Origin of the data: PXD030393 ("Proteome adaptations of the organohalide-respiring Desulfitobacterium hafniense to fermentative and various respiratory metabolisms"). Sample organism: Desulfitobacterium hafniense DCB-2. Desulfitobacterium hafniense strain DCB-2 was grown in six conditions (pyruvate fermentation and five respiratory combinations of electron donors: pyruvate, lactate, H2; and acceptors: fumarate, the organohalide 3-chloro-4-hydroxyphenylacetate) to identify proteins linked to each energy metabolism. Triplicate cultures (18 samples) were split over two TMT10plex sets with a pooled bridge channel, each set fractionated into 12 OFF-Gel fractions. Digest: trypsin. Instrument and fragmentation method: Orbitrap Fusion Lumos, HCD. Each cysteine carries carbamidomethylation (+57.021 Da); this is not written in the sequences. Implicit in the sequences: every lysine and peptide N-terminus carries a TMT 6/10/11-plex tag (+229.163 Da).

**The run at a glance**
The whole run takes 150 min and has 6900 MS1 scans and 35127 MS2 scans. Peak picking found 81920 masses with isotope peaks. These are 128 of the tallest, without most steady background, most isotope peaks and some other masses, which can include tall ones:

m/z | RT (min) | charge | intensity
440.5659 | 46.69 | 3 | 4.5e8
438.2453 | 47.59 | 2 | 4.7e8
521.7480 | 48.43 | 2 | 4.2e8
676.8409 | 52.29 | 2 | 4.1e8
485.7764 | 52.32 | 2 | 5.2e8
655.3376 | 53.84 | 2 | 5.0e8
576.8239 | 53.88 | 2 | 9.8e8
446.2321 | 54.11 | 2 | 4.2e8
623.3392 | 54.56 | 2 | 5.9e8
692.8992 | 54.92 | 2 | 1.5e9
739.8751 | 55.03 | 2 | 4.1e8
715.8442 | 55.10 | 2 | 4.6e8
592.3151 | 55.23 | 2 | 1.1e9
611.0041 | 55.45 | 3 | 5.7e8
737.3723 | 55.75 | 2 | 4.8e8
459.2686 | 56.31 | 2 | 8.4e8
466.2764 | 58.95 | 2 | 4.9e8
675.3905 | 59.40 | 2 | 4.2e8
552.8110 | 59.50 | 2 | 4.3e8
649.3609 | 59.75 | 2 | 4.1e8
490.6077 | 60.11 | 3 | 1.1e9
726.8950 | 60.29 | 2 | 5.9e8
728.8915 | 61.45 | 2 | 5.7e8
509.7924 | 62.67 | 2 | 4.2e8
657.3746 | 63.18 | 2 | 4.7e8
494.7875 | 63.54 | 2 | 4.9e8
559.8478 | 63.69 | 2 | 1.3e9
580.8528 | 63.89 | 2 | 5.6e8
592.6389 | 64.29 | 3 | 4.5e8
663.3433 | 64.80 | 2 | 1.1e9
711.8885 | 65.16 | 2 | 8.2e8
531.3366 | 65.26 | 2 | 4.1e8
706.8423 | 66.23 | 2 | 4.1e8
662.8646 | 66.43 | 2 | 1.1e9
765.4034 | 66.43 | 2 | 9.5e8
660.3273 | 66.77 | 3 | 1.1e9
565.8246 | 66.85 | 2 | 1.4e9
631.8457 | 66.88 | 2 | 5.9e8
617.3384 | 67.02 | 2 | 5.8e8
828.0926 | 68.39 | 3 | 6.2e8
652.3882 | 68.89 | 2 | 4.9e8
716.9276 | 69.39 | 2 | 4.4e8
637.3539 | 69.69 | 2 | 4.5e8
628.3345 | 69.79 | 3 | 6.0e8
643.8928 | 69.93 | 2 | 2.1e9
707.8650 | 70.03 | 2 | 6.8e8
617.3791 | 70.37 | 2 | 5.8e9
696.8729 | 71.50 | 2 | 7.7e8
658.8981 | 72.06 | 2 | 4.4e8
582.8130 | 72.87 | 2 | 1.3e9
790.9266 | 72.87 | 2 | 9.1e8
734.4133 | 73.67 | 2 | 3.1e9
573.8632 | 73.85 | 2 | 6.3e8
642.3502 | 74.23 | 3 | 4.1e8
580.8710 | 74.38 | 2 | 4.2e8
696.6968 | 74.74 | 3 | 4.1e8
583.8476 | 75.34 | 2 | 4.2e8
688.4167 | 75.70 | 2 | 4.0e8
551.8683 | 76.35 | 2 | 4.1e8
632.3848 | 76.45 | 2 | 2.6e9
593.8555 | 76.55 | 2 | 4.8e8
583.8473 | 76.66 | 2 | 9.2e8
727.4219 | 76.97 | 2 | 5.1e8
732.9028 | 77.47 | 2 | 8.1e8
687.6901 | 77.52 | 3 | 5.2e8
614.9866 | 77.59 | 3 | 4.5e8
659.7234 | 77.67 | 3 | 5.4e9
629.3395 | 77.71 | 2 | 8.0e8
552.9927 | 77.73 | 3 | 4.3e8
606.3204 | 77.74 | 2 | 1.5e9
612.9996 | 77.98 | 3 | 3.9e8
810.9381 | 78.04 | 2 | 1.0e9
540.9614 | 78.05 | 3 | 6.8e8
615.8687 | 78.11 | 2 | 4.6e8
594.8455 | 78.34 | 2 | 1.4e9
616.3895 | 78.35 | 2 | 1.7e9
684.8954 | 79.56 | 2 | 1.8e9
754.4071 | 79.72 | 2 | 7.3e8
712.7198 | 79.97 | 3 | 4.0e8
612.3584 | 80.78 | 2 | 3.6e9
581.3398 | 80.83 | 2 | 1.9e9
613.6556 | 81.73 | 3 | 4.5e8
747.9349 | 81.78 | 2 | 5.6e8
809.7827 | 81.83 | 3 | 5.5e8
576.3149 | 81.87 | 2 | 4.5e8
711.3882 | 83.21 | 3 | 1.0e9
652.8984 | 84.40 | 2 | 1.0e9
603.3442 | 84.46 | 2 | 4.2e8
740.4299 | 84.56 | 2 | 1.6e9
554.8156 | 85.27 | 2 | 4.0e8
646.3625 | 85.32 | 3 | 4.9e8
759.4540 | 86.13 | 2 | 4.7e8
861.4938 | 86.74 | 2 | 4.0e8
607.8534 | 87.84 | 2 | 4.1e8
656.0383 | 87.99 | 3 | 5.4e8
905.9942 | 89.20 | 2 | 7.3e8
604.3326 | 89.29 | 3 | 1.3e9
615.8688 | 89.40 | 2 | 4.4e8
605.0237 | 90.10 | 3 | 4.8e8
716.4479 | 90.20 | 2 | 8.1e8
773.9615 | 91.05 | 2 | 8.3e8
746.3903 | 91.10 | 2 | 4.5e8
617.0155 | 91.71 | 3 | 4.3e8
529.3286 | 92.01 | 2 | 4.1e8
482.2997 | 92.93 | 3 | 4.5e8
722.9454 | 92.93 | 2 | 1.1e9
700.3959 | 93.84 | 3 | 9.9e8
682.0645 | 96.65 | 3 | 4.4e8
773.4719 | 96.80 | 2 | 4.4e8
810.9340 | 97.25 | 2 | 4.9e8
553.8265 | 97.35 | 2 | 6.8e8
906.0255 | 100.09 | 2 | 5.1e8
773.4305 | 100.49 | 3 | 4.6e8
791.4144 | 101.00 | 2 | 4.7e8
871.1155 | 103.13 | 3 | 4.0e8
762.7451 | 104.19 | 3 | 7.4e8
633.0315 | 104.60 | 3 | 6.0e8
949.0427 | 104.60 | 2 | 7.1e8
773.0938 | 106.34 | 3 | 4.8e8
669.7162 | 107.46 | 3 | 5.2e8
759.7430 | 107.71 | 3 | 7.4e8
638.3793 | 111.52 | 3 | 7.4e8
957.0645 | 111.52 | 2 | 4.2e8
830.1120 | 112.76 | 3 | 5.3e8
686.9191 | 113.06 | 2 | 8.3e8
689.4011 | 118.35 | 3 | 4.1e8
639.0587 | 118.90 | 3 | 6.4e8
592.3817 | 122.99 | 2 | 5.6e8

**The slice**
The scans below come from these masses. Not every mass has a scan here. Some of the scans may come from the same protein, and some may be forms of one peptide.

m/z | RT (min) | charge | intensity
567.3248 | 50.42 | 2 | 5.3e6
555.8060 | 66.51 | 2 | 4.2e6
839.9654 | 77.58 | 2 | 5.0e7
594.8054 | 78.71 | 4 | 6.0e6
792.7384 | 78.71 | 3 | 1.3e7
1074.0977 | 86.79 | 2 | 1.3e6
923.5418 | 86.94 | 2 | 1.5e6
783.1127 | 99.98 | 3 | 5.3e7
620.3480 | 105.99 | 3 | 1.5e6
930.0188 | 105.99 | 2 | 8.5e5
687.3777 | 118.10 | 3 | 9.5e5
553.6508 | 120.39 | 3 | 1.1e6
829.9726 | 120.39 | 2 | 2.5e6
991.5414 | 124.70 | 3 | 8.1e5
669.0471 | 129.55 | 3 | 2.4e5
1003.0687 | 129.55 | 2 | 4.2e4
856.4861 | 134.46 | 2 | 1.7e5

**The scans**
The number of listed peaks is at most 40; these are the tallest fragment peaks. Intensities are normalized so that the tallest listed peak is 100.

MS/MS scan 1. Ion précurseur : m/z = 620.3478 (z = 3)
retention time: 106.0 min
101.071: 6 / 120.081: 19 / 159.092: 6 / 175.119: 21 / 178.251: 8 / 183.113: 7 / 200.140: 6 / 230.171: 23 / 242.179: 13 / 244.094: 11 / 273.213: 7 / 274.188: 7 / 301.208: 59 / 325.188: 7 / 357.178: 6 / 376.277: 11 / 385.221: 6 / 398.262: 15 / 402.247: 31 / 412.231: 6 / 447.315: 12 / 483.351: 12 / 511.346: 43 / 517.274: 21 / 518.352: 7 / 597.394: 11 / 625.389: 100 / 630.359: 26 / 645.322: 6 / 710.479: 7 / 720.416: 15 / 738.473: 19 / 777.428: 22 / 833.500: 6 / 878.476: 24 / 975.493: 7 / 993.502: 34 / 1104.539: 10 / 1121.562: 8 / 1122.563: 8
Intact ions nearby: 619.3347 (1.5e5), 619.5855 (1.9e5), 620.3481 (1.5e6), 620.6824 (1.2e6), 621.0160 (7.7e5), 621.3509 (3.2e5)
Peptide matches:
#1 APINLQDTFLN[+0.9840]QVR (prob. 98%)
Protein: RNA-binding protein Hfq (hfq, B8FWE3)
Labelled peaks: 101.07 -> imm Q | 120.08 -> imm F | 175.12 -> y1 | 230.17 -> whole tag | 244.09 -> int QD | 273.21 -> a1 | 274.19 -> y2 | 301.21 -> b1 | 325.19 -> int PIN | 357.18 -> int LQD | 385.22 -> y3-NH3 | 398.26 -> b2 | 402.25 -> y3 | 483.35 -> a3 | 511.35 -> b3 | 517.27 -> y4 | 597.39 -> a4 | 625.39 -> b4 | 630.36 -> y5 | 710.48 -> a5 | 738.47 -> b5 | 777.43 -> y6 | 878.48 -> y7 | 975.49 -> y8-H2O | 993.50 -> y8 | 1104.54 -> y9-NH3 | 1121.56 -> y9 | 1122.56 -> y9 M+1

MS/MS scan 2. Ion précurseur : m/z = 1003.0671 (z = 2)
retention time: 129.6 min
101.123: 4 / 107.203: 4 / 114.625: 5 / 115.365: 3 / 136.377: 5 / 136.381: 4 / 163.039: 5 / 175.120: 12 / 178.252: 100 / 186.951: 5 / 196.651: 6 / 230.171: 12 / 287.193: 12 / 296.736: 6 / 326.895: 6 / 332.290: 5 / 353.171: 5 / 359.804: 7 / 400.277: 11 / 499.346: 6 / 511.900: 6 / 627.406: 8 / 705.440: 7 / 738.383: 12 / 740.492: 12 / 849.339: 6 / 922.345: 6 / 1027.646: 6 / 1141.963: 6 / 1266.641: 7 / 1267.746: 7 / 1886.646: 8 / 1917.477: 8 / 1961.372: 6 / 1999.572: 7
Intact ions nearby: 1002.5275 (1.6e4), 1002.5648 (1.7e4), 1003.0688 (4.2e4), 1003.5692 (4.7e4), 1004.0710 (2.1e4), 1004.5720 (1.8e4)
Peptide matches:
#1 GLVGAILGIEDFVTTDR (prob. 90%)
Protein: CRISPR-associated protein Cas5 (Dhaf_3937, B8FSG3)
Labelled peaks: 175.12 -> y1 | 230.17 -> whole tag | 287.19 -> b1 | 400.28 -> b2 | 499.35 -> b3 | 627.41 -> b5 | 738.38 -> y6 | 740.49 -> b6 | 1267.75 -> b11

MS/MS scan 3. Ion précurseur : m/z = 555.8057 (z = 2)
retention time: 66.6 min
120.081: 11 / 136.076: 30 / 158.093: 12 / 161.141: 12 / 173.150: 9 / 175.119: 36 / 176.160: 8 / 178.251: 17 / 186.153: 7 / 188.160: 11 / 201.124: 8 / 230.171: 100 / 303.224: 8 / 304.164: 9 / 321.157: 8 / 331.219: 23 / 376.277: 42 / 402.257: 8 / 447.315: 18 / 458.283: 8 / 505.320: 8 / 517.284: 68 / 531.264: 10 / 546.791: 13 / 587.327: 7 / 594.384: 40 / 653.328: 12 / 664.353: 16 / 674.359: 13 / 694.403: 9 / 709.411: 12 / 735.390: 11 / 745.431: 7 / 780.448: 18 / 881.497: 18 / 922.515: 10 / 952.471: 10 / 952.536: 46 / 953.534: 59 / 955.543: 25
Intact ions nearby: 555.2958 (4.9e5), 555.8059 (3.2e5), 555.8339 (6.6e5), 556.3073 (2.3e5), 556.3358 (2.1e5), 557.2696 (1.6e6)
Peptide matches:
#1 IDESVYR (prob. 98%)
Protein: Glycoside hydrolase family 3 domain protein (Dhaf_1089, B8FZS5)
Labelled peaks: 136.08 -> imm Y | 158.09 -> y1-NH3 | 175.12 -> y1 | 230.17 -> whole tag | 321.16 -> y2-NH3 | 458.28 -> b2 | 587.33 -> b3 | 653.33 -> y5 | 674.36 -> b4

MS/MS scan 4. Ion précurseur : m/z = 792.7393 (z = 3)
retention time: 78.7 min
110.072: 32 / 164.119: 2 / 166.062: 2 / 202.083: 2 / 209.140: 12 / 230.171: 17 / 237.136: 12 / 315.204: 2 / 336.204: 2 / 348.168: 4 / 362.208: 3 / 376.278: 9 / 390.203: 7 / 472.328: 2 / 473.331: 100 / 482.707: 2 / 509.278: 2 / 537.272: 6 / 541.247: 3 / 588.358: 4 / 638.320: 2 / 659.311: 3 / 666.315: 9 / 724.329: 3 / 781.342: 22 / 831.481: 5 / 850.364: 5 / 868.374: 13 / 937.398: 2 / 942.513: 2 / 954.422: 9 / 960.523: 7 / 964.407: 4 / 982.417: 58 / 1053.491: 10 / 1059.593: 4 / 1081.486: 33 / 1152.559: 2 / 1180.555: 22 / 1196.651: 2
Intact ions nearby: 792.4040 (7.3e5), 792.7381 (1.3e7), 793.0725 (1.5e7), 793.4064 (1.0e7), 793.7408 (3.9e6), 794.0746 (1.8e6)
Peptide matches:
#1 CFEDSNVVHVEGSVDPK (prob. 99%)
Protein: Ribosome-binding ATPase YchF (ychF, B8G0J5)
Labelled peaks: 110.07 -> imm H | 202.08 -> int SN | 209.14 -> int VH-CO | 230.17 -> whole tag | 237.14 -> int VH | 336.20 -> int VVH | 362.21 -> a1 | 376.28 -> y1 | 390.20 -> b1 | 473.33 -> y2 | 509.28 -> a2 | 537.27 -> b2 | 588.36 -> y3 | 638.32 -> a3 | 659.31 -> b9^2 | 666.32 -> b3 | 781.34 -> b4 | 831.48 -> y6 | 850.36 -> b5-H2O | 868.37 -> b5 | 942.51 -> y7-H2O | 954.42 -> a6 | 960.52 -> y7 | 964.41 -> b6-H2O | 982.42 -> b6 | 1053.49 -> a7 | 1059.59 -> y8 | 1081.49 -> b7 | 1152.56 -> a8 | 1180.56 -> b8 | 1196.65 -> y9

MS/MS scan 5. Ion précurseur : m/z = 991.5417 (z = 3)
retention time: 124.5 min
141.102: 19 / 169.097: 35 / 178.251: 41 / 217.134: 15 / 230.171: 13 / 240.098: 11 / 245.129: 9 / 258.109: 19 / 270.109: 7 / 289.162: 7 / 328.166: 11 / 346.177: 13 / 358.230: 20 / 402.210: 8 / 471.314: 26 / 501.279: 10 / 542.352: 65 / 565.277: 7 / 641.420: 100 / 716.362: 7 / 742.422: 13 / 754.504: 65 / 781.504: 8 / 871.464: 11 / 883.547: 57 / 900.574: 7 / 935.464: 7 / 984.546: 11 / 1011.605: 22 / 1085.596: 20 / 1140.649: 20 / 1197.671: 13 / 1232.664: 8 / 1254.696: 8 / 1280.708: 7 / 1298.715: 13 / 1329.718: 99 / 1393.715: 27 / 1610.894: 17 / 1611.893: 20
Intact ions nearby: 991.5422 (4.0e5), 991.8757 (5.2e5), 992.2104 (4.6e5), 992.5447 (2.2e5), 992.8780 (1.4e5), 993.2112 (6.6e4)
Peptide matches:
#1 QIAVLEQEGTPALPFTIEQIVSM[+15.9949]GR (prob. 99%)
Protein: ABC transporter related (Dhaf_3252, B8G1L8)
Labelled peaks: 141.10 -> int PA-CO | 169.10 -> int PA | 217.13 -> int PF-CO | 230.17 -> whole tag | 240.10 -> int EQ-H2O | 245.13 -> int PF | 258.11 -> int EQ | 328.17 -> int PFT-H2O | 346.18 -> int PFT | 358.23 -> b1 | 402.21 -> y4-CH4SO | 471.31 -> b2 | 501.28 -> y5-CH4SO | 542.35 -> b3 | 565.28 -> y5 | 641.42 -> b4 | 716.36 -> int PFTIEQ | 742.42 -> y7-CH4SO | 754.50 -> b5 | 871.46 -> y8-CH4SO | 883.55 -> b6 | 935.46 -> y8 | 984.55 -> y9-CH4SO | 1011.61 -> b7 | 1085.60 -> y10-CH4SO | 1140.65 -> b8 | 1197.67 -> b9 | 1232.66 -> y11-CH4SO | 1280.71 -> b10-H2O | 1298.72 -> b10 | 1329.72 -> y12-CH4SO | 1393.72 -> y12 | 1610.89 -> y15-CH4SO | 1611.89 -> y15-CH4SO M+1

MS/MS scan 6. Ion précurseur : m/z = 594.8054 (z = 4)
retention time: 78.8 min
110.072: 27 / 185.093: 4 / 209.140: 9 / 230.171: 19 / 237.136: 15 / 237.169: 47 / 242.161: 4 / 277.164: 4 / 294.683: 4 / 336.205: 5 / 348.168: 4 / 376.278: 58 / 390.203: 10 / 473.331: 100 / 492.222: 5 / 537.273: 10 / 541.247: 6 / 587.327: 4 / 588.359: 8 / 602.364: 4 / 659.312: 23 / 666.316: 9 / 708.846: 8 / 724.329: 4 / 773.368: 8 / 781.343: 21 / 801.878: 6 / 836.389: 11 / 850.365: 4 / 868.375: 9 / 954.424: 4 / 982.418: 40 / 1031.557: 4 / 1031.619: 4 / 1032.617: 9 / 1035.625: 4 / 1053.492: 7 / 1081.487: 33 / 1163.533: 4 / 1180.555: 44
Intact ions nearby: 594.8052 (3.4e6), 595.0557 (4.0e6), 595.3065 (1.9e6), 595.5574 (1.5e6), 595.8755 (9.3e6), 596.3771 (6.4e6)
The same neutral mass as scan 4, at another charge and at about the same time. Shared peaks include scan 4's b5, b6, b7, b8, b9^2, y1, y2 and y3.
Peptide matches:
#1 CFEDSNVVHVEGSVDPK (prob. 99%)
Protein: Ribosome-binding ATPase YchF (ychF, B8G0J5)
Labelled peaks: 110.07 -> imm H | 209.14 -> int VH-CO | 230.17 -> whole tag | 237.14 -> int VH | 237.17 -> y2^2 | 294.68 -> y3^2 | 336.21 -> int VVH | 376.28 -> y1 | 390.20 -> b1 | 473.33 -> y2 | 537.27 -> b2 | 588.36 -> y3 | 659.31 -> b9^2 | 666.32 -> b3 | 708.85 -> b10^2 | 773.37 -> b11^2 | 781.34 -> b4 | 801.88 -> b12^2 | 836.39 -> b13-H2O^2 | 850.37 -> b5-H2O | 868.38 -> b5 | 954.42 -> a6 | 982.42 -> b6 | 1053.49 -> a7 | 1081.49 -> b7 | 1163.53 -> b8-NH3 | 1180.56 -> b8

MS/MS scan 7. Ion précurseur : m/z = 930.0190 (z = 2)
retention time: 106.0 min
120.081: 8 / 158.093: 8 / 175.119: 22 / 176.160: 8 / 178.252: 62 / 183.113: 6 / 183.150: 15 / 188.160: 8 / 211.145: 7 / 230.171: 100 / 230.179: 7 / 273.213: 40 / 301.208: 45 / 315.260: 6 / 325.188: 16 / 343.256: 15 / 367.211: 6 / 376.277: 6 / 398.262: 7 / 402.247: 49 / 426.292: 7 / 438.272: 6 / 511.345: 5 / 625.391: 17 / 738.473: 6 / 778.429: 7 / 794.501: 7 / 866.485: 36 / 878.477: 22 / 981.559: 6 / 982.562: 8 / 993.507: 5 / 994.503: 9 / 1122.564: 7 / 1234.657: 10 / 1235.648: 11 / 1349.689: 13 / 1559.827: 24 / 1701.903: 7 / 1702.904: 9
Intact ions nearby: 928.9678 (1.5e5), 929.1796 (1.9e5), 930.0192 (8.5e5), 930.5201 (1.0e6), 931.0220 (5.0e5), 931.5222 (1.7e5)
Same neutral mass as scan 1, at another charge and at about the same time. Shared peaks include scan 1's b2, b3, b4, b5, y1, y3, y7 and y8.
Peptide matches:
#1 APINLQDTFLN[+0.9840]QVR (prob. 95%)
Protein: RNA-binding protein Hfq (hfq, B8FWE3)
Labelled peaks: 120.08 -> imm F | 158.09 -> y1-NH3 | 175.12 -> y1 | 230.17 -> whole tag | 273.21 -> a1 | 301.21 -> b1 | 325.19 -> int PIN | 398.26 -> b2 | 402.25 -> y3 | 438.27 -> int PINL | 511.35 -> b3 | 625.39 -> b4 | 738.47 -> b5 | 878.48 -> y7 | 981.56 -> b7 | 993.51 -> y8 | 1234.66 -> y10

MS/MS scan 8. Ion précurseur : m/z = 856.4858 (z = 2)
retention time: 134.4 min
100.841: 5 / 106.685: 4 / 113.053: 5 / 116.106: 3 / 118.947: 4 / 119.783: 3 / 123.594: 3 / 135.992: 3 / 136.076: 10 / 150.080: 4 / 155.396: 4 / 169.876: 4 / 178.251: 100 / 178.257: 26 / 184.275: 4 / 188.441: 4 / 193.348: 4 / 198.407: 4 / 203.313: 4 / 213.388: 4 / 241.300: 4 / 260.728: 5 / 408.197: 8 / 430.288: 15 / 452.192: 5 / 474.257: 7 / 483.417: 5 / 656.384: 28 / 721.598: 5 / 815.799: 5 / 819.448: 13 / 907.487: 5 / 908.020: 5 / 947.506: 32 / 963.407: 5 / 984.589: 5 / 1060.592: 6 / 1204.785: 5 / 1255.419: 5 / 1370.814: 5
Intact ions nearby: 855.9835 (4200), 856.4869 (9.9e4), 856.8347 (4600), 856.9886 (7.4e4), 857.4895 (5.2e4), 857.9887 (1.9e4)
Peptide matches:
#1 SIPEYQLIM[+15.9949]FLI (prob. 65%)
Protein: Uncharacterized protein (Dhaf_0991, B8FYG4), if the peptide is right
Labelled peaks: 136.08 -> imm Y | 408.20 -> int IM[+15.9949]F | 430.29 -> b2 | 656.38 -> b4 | 819.45 -> b5 | 947.51 -> b6 | 1060.59 -> b7

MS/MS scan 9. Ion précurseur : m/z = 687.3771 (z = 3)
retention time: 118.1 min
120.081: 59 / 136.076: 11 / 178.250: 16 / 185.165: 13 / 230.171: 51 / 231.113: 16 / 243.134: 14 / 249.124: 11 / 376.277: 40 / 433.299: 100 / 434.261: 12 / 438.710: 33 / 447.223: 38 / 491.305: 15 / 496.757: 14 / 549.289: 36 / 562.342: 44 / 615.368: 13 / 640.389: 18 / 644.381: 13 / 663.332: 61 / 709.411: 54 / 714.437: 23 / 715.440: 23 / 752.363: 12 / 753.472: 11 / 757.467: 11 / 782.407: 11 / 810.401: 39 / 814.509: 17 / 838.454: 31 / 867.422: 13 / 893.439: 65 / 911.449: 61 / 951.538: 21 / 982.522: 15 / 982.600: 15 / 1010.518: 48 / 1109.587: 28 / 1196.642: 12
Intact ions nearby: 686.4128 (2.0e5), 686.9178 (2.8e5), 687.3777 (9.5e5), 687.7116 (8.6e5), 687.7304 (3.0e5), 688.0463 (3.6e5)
Peptide matches:
#1 GFDNFTVVIEFEGK (prob. 99%)
Protein: RNA-binding protein Hfq (hfq, B8FWE3)
Labelled peaks: 120.08 -> imm F | 230.17 -> whole tag | 231.11 -> int FT-H2O | 243.13 -> int IE | 249.12 -> int FT | 376.28 -> y1 | 433.30 -> y2 | 434.26 -> b2 | 549.29 -> b3 | 562.34 -> y3 | 663.33 -> b4 | 709.41 -> y4 | 782.41 -> a5 | 810.40 -> b5 | 838.45 -> y5 | 893.44 -> b6-H2O | 911.45 -> b6 | 951.54 -> y6 | 982.52 -> a7 | 1010.52 -> b7 | 1109.59 -> b8

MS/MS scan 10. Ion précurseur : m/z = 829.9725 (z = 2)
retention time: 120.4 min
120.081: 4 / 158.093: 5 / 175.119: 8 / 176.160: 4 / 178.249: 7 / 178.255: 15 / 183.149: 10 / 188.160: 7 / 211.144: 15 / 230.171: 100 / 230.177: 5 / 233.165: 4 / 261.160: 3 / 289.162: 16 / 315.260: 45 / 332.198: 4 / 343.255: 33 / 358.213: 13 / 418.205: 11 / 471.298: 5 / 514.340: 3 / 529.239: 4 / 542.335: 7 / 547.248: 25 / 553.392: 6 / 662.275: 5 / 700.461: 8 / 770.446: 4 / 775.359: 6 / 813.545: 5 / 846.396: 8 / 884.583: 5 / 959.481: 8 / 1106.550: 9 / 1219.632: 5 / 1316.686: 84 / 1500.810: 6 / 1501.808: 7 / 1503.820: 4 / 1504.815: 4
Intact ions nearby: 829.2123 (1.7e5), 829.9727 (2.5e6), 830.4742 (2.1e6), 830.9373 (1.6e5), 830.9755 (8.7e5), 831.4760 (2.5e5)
Peptide matches:
#1 IPLFLALDEEGGR (prob. 99%)
Protein: Glycoside hydrolase family 3 domain protein (Dhaf_1089, B8FZS5)
Labelled peaks: 120.08 -> imm F | 158.09 -> y1-NH3 | 175.12 -> y1 | 183.15 -> int PL-CO | 211.14 -> int PL | 230.17 -> whole tag | 233.17 -> int LF-CO | 261.16 -> int LF | 289.16 -> y3 | 315.26 -> a1 | 332.20 -> int FLA | 343.26 -> b1 | 358.21 -> int PLF | 418.21 -> y4 | 471.30 -> int PLFL | 529.24 -> y5-H2O | 542.34 -> int PLFLA | 547.25 -> y5 | 553.39 -> b3 | 662.28 -> y6 | 700.46 -> b4 | 775.36 -> y7 | 813.55 -> b5 | 846.40 -> y8 | 884.58 -> b6 | 959.48 -> y9 | 1106.55 -> y10 | 1219.63 -> y11 | 1316.69 -> y12

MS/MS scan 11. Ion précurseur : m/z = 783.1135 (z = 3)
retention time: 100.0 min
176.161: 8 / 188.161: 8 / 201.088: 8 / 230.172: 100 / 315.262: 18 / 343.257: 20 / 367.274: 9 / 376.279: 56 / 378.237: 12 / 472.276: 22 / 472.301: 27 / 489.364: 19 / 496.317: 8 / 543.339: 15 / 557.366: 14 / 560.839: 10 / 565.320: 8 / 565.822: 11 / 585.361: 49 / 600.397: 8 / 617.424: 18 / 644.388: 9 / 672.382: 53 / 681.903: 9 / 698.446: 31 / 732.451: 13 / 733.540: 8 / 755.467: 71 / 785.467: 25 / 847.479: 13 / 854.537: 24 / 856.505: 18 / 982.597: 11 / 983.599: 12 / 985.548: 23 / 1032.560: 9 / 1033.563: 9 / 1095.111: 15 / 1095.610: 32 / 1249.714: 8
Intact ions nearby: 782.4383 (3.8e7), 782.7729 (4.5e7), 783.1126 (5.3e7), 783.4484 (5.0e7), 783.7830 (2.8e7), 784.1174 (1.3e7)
Peptide matches:
#1 IEAEIAELEEEEKK (prob. 99%)
Protein: Ribosome-binding ATPase YchF (ychF, B8G0J5)
Labelled peaks: 230.17 -> whole tag | 315.26 -> a1 | 343.26 -> b1 | 367.27 -> y2^2 | 376.28 -> y1 | 472.30 -> b2 | 496.32 -> y4^2 | 543.34 -> b3 | 560.84 -> y5^2 | 644.39 -> a4 | 672.38 -> b4 | 681.90 -> y7^2 | 733.54 -> y2 | 785.47 -> b5 | 856.51 -> b6 | 985.55 -> b7 | 1249.71 -> y6
Probable co-eluting peptide: NAGLLGVQM[+15.9949]LANADDQLK, 3+, precursor 782.44. Ions: 472.28 -> b3 | 489.36 -> y2 | 585.36 -> b4 | 617.42 -> y3 | 698.45 -> b5 | 732.45 -> y4 | 755.47 -> b6 | 847.48 -> y5 | 854.54 -> b7 | 982.60 -> b8 | 1032.56 -> y7

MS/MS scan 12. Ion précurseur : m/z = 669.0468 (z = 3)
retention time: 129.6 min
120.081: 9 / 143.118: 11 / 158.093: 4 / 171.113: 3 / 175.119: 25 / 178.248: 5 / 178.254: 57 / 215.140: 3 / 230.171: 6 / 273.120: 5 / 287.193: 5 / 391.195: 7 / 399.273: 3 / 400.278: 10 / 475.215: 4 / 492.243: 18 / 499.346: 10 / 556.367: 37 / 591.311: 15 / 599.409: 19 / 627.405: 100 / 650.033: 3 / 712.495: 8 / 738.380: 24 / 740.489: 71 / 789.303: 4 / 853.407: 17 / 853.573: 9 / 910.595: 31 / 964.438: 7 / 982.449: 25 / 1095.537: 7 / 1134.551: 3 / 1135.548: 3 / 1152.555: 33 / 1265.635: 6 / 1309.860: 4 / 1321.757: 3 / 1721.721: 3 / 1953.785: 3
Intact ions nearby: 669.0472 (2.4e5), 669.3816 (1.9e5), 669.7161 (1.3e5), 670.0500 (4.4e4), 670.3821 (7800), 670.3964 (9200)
Same neutral mass as scan 2, at another charge and at about the same time. Shared peaks include scan 2's b1, b2, b3, b5, b6, y1 and y6.
Peptide matches:
#1 GLVGAILGIEDFVTTDR (prob. 99%)
Protein: CRISPR-associated protein Cas5 (Dhaf_3937, B8FSG3)
Labelled peaks: 120.08 -> imm F | 143.12 -> int LG-CO | 158.09 -> y1-NH3 | 171.11 -> int LG | 175.12 -> y1 | 230.17 -> whole tag | 273.12 -> y2-NH3 | 287.19 -> b1 | 391.20 -> y3 | 400.28 -> b2 | 475.22 -> y4-NH3 | 492.24 -> y4 | 499.35 -> b3 | 556.37 -> b4 | 591.31 -> y5 | 599.41 -> a5 | 627.41 -> b5 | 712.50 -> a6 | 738.38 -> y6 | 740.49 -> b6 | 853.41 -> y7 | 853.57 -> b7 | 910.60 -> b8 | 964.44 -> y8-H2O | 982.45 -> y8 | 1095.54 -> y9 | 1134.55 -> y10-H2O | 1135.55 -> y10-H2O M+1 | 1152.56 -> y10 | 1265.64 -> y11

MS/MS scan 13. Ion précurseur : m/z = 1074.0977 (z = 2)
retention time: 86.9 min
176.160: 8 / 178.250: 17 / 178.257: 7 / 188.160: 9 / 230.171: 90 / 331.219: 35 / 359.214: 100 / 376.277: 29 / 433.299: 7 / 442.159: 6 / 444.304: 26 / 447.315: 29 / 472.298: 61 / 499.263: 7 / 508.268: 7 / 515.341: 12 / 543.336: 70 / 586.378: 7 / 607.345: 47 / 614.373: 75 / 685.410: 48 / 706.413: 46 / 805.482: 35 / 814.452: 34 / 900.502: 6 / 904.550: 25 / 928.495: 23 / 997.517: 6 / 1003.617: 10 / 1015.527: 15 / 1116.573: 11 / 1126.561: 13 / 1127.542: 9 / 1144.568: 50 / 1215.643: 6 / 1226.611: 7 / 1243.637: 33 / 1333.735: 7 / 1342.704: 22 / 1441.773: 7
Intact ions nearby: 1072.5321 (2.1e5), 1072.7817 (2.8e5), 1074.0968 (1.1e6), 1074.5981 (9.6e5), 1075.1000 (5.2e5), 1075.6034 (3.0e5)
Peptide matches:
#1 EIAAAENSEVVVVCAK (prob. 99%)
Protein: Ribosome-binding ATPase YchF (ychF, B8G0J5)
Labelled peaks: 230.17 -> whole tag | 331.22 -> a1 | 359.21 -> b1 | 376.28 -> y1 | 444.30 -> a2 | 447.32 -> y2 | 472.30 -> b2 | 515.34 -> a3 | 543.34 -> b3 | 586.38 -> a4 | 607.35 -> y3 | 614.37 -> b4 | 685.41 -> b5 | 706.41 -> y4 | 805.48 -> y5 | 814.45 -> b6 | 900.50 -> a7 | 904.55 -> y6 | 928.50 -> b7 | 997.52 -> b8-H2O | 1003.62 -> y7 | 1015.53 -> b8 | 1116.57 -> a9 | 1126.56 -> b9-H2O | 1127.54 -> b9-NH3 | 1144.57 -> b9 | 1215.64 -> a10 | 1226.61 -> b10-NH3 | 1243.64 -> b10 | 1333.74 -> y10 | 1342.70 -> b11 | 1441.77 -> b12

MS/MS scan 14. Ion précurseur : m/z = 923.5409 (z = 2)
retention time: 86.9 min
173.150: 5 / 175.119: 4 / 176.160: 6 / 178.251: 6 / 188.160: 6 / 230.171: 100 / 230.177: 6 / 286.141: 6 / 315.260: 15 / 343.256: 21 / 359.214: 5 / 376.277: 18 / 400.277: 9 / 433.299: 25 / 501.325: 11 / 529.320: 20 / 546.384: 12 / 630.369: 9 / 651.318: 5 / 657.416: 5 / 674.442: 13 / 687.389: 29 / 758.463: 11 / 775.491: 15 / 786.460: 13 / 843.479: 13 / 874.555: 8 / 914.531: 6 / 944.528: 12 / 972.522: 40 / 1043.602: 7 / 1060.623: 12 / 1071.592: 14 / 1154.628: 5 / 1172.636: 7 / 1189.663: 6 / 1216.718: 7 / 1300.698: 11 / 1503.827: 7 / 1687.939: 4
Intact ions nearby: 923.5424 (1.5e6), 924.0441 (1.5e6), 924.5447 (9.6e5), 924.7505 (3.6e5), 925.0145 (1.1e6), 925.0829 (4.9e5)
Peptide matches:
#1 IGETGVGEVTQIGK (prob. 99%)
Protein: MOSC domain containing protein (Dhaf_1402, B8FNT3)
Labelled peaks: 230.17 -> whole tag | 286.14 -> int VGE | 315.26 -> a1 | 343.26 -> b1 | 376.28 -> y1 | 400.28 -> b2 | 433.30 -> y2 | 501.33 -> a3 | 529.32 -> b3 | 546.38 -> y3 | 630.37 -> b4 | 657.42 -> y4-NH3 | 674.44 -> y4 | 687.39 -> b5 | 758.46 -> y5-NH3 | 775.49 -> y5 | 786.46 -> b6 | 843.48 -> b7 | 874.56 -> y6 | 914.53 -> parent-H2O^2 | 944.53 -> a8 | 972.52 -> b8 | 1043.60 -> y8-NH3 | 1060.62 -> y8 | 1071.59 -> b9 | 1154.63 -> b10-H2O | 1172.64 -> b10 | 1216.72 -> y10 | 1300.70 -> b11 | 1503.83 -> y13

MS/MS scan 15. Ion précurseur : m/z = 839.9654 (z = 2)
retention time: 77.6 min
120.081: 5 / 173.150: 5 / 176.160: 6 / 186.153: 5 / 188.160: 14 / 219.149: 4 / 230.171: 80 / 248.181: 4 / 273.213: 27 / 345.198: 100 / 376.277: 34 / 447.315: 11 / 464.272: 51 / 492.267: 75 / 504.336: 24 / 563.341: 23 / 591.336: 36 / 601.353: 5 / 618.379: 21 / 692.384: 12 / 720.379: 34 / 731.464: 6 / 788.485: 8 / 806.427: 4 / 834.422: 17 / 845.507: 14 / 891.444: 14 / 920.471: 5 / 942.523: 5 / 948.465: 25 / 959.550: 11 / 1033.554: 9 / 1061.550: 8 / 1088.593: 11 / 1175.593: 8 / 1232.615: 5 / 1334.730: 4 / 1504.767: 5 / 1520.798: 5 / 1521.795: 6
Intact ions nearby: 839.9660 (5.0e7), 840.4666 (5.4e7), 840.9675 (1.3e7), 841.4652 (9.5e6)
Peptide matches:
#1 DFVENGGLNGAK (prob. 99%)
Protein: Ribosome-binding ATPase YchF (ychF, B8G0J5)
Labelled peaks: 120.08 -> imm F | 230.17 -> whole tag | 345.20 -> b1 | 376.28 -> y1 | 447.32 -> y2 | 464.27 -> a2 | 492.27 -> b2 | 504.34 -> y3 | 563.34 -> a3 | 591.34 -> b3 | 601.35 -> y4-NH3 | 618.38 -> y4 | 692.38 -> a4 | 720.38 -> b4 | 731.46 -> y5 | 788.49 -> y6 | 806.43 -> a5 | 834.42 -> b5 | 845.51 -> y7 | 891.44 -> b6 | 920.47 -> a7 | 942.52 -> y8-NH3 | 948.47 -> b7 | 959.55 -> y8 | 1033.55 -> a8 | 1061.55 -> b8 | 1088.59 -> y9 | 1175.59 -> b9 | 1232.62 -> b10 | 1334.73 -> y11

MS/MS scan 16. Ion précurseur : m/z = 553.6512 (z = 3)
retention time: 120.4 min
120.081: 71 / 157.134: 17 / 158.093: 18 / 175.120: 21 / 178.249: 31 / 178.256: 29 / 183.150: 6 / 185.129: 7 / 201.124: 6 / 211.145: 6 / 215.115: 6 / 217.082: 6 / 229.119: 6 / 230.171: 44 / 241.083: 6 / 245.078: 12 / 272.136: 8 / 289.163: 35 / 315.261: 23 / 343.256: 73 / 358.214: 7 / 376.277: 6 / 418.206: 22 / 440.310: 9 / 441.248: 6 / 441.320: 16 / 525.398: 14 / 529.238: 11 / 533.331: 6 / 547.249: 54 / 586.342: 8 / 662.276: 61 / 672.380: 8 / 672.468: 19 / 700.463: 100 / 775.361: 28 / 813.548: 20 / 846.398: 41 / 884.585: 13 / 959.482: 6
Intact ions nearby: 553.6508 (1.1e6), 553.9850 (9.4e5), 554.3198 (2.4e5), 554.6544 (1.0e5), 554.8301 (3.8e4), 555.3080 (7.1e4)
The same neutral mass as scan 10, in a different charge state and at about the same time. Shared peaks include scan 10's y1, y3, y4, y5, y6, y7, y8 and y9.
Peptide matches:
#1 IPLFLALDEEGGR (prob. 99%)
Protein: Glycoside hydrolase family 3 domain protein (Dhaf_1089, B8FZS5)
Labelled peaks: 120.08 -> imm F | 157.13 -> int LA-CO | 158.09 -> y1-NH3 | 175.12 -> y1 | 183.15 -> int PL-CO | 185.13 -> int LA | 201.12 -> int LD-CO | 211.15 -> int PL | 215.12 -> y2-NH3 | 217.08 -> int DE-CO | 229.12 -> int LD | 230.17 -> whole tag | 245.08 -> int DE | 272.14 -> y3-NH3 | 289.16 -> y3 | 315.26 -> a1 | 343.26 -> b1 | 358.21 -> int PLF | 418.21 -> y4 | 440.31 -> b2 | 525.40 -> a3 | 529.24 -> y5-H2O | 547.25 -> y5 | 662.28 -> y6 | 672.47 -> a4 | 700.46 -> b4 | 775.36 -> y7 | 813.55 -> b5 | 846.40 -> y8 | 884.59 -> b6 | 959.48 -> y9

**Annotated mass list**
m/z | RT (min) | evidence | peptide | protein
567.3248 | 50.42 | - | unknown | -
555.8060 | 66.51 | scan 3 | IDESVYR | Glycoside hydrolase family 3 domain protein (B8FZS5)
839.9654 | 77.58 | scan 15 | DFVENGGLNGAK | ychF
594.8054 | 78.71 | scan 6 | CFEDSNVVHVEGSVDPK | ychF
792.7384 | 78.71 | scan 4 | CFEDSNVVHVEGSVDPK | ychF
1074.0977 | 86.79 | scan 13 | EIAAAENSEVVVVCAK | ychF
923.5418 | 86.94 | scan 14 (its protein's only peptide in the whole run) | IGETGVGEVTQIGK | MOSC domain containing protein (B8FNT3) (rests on one peptide)
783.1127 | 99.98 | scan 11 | IEAEIAELEEEEKK | ychF
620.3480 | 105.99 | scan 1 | APINLQDTFLN[+0.9840]QVR | hfq
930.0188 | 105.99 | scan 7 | APINLQDTFLN[+0.9840]QVR | hfq
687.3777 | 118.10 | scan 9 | GFDNFTVVIEFEGK | hfq
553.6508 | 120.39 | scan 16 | IPLFLALDEEGGR | Glycoside hydrolase family 3 domain protein (B8FZS5)
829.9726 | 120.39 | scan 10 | IPLFLALDEEGGR | Glycoside hydrolase family 3 domain protein (B8FZS5)
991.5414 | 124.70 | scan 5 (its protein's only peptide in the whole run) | QIAVLEQEGTPALPFTIEQIVSM[+15.9949]GR | ABC transporter related (B8G1L8) (rests on one peptide)
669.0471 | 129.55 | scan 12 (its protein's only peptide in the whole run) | GLVGAILGIEDFVTTDR | CRISPR-associated protein Cas5 (B8FSG3) (rests on one peptide)
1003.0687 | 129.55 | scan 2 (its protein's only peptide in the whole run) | GLVGAILGIEDFVTTDR | CRISPR-associated protein Cas5 (B8FSG3) (rests on one peptide)
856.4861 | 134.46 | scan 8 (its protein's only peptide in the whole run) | SIPEYQLIM[+15.9949]FLI (uncertain) | Uncharacterized protein (B8FYG4), if the peptide is right (rests on one peptide)

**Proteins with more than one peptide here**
- Scans 1, 7 and 9: 2 peptides of RNA-binding protein Hfq (hfq, B8FWE3). These scans cover residues 4-17 and 39-52 of its 83 residues.
- Scans 3, 10 and 16: 2 peptides of Glycoside hydrolase family 3 domain protein (Dhaf_1089, B8FZS5). These scans cover residues 132-144 and 381-387 of its 426 residues.
- Scans 4, 6, 11, 13 and 15: 4 peptides of Ribosome-binding ATPase YchF (ychF, B8G0J5). These scans cover residues 106-122, 227-256 and 329-340 of its 366 residues.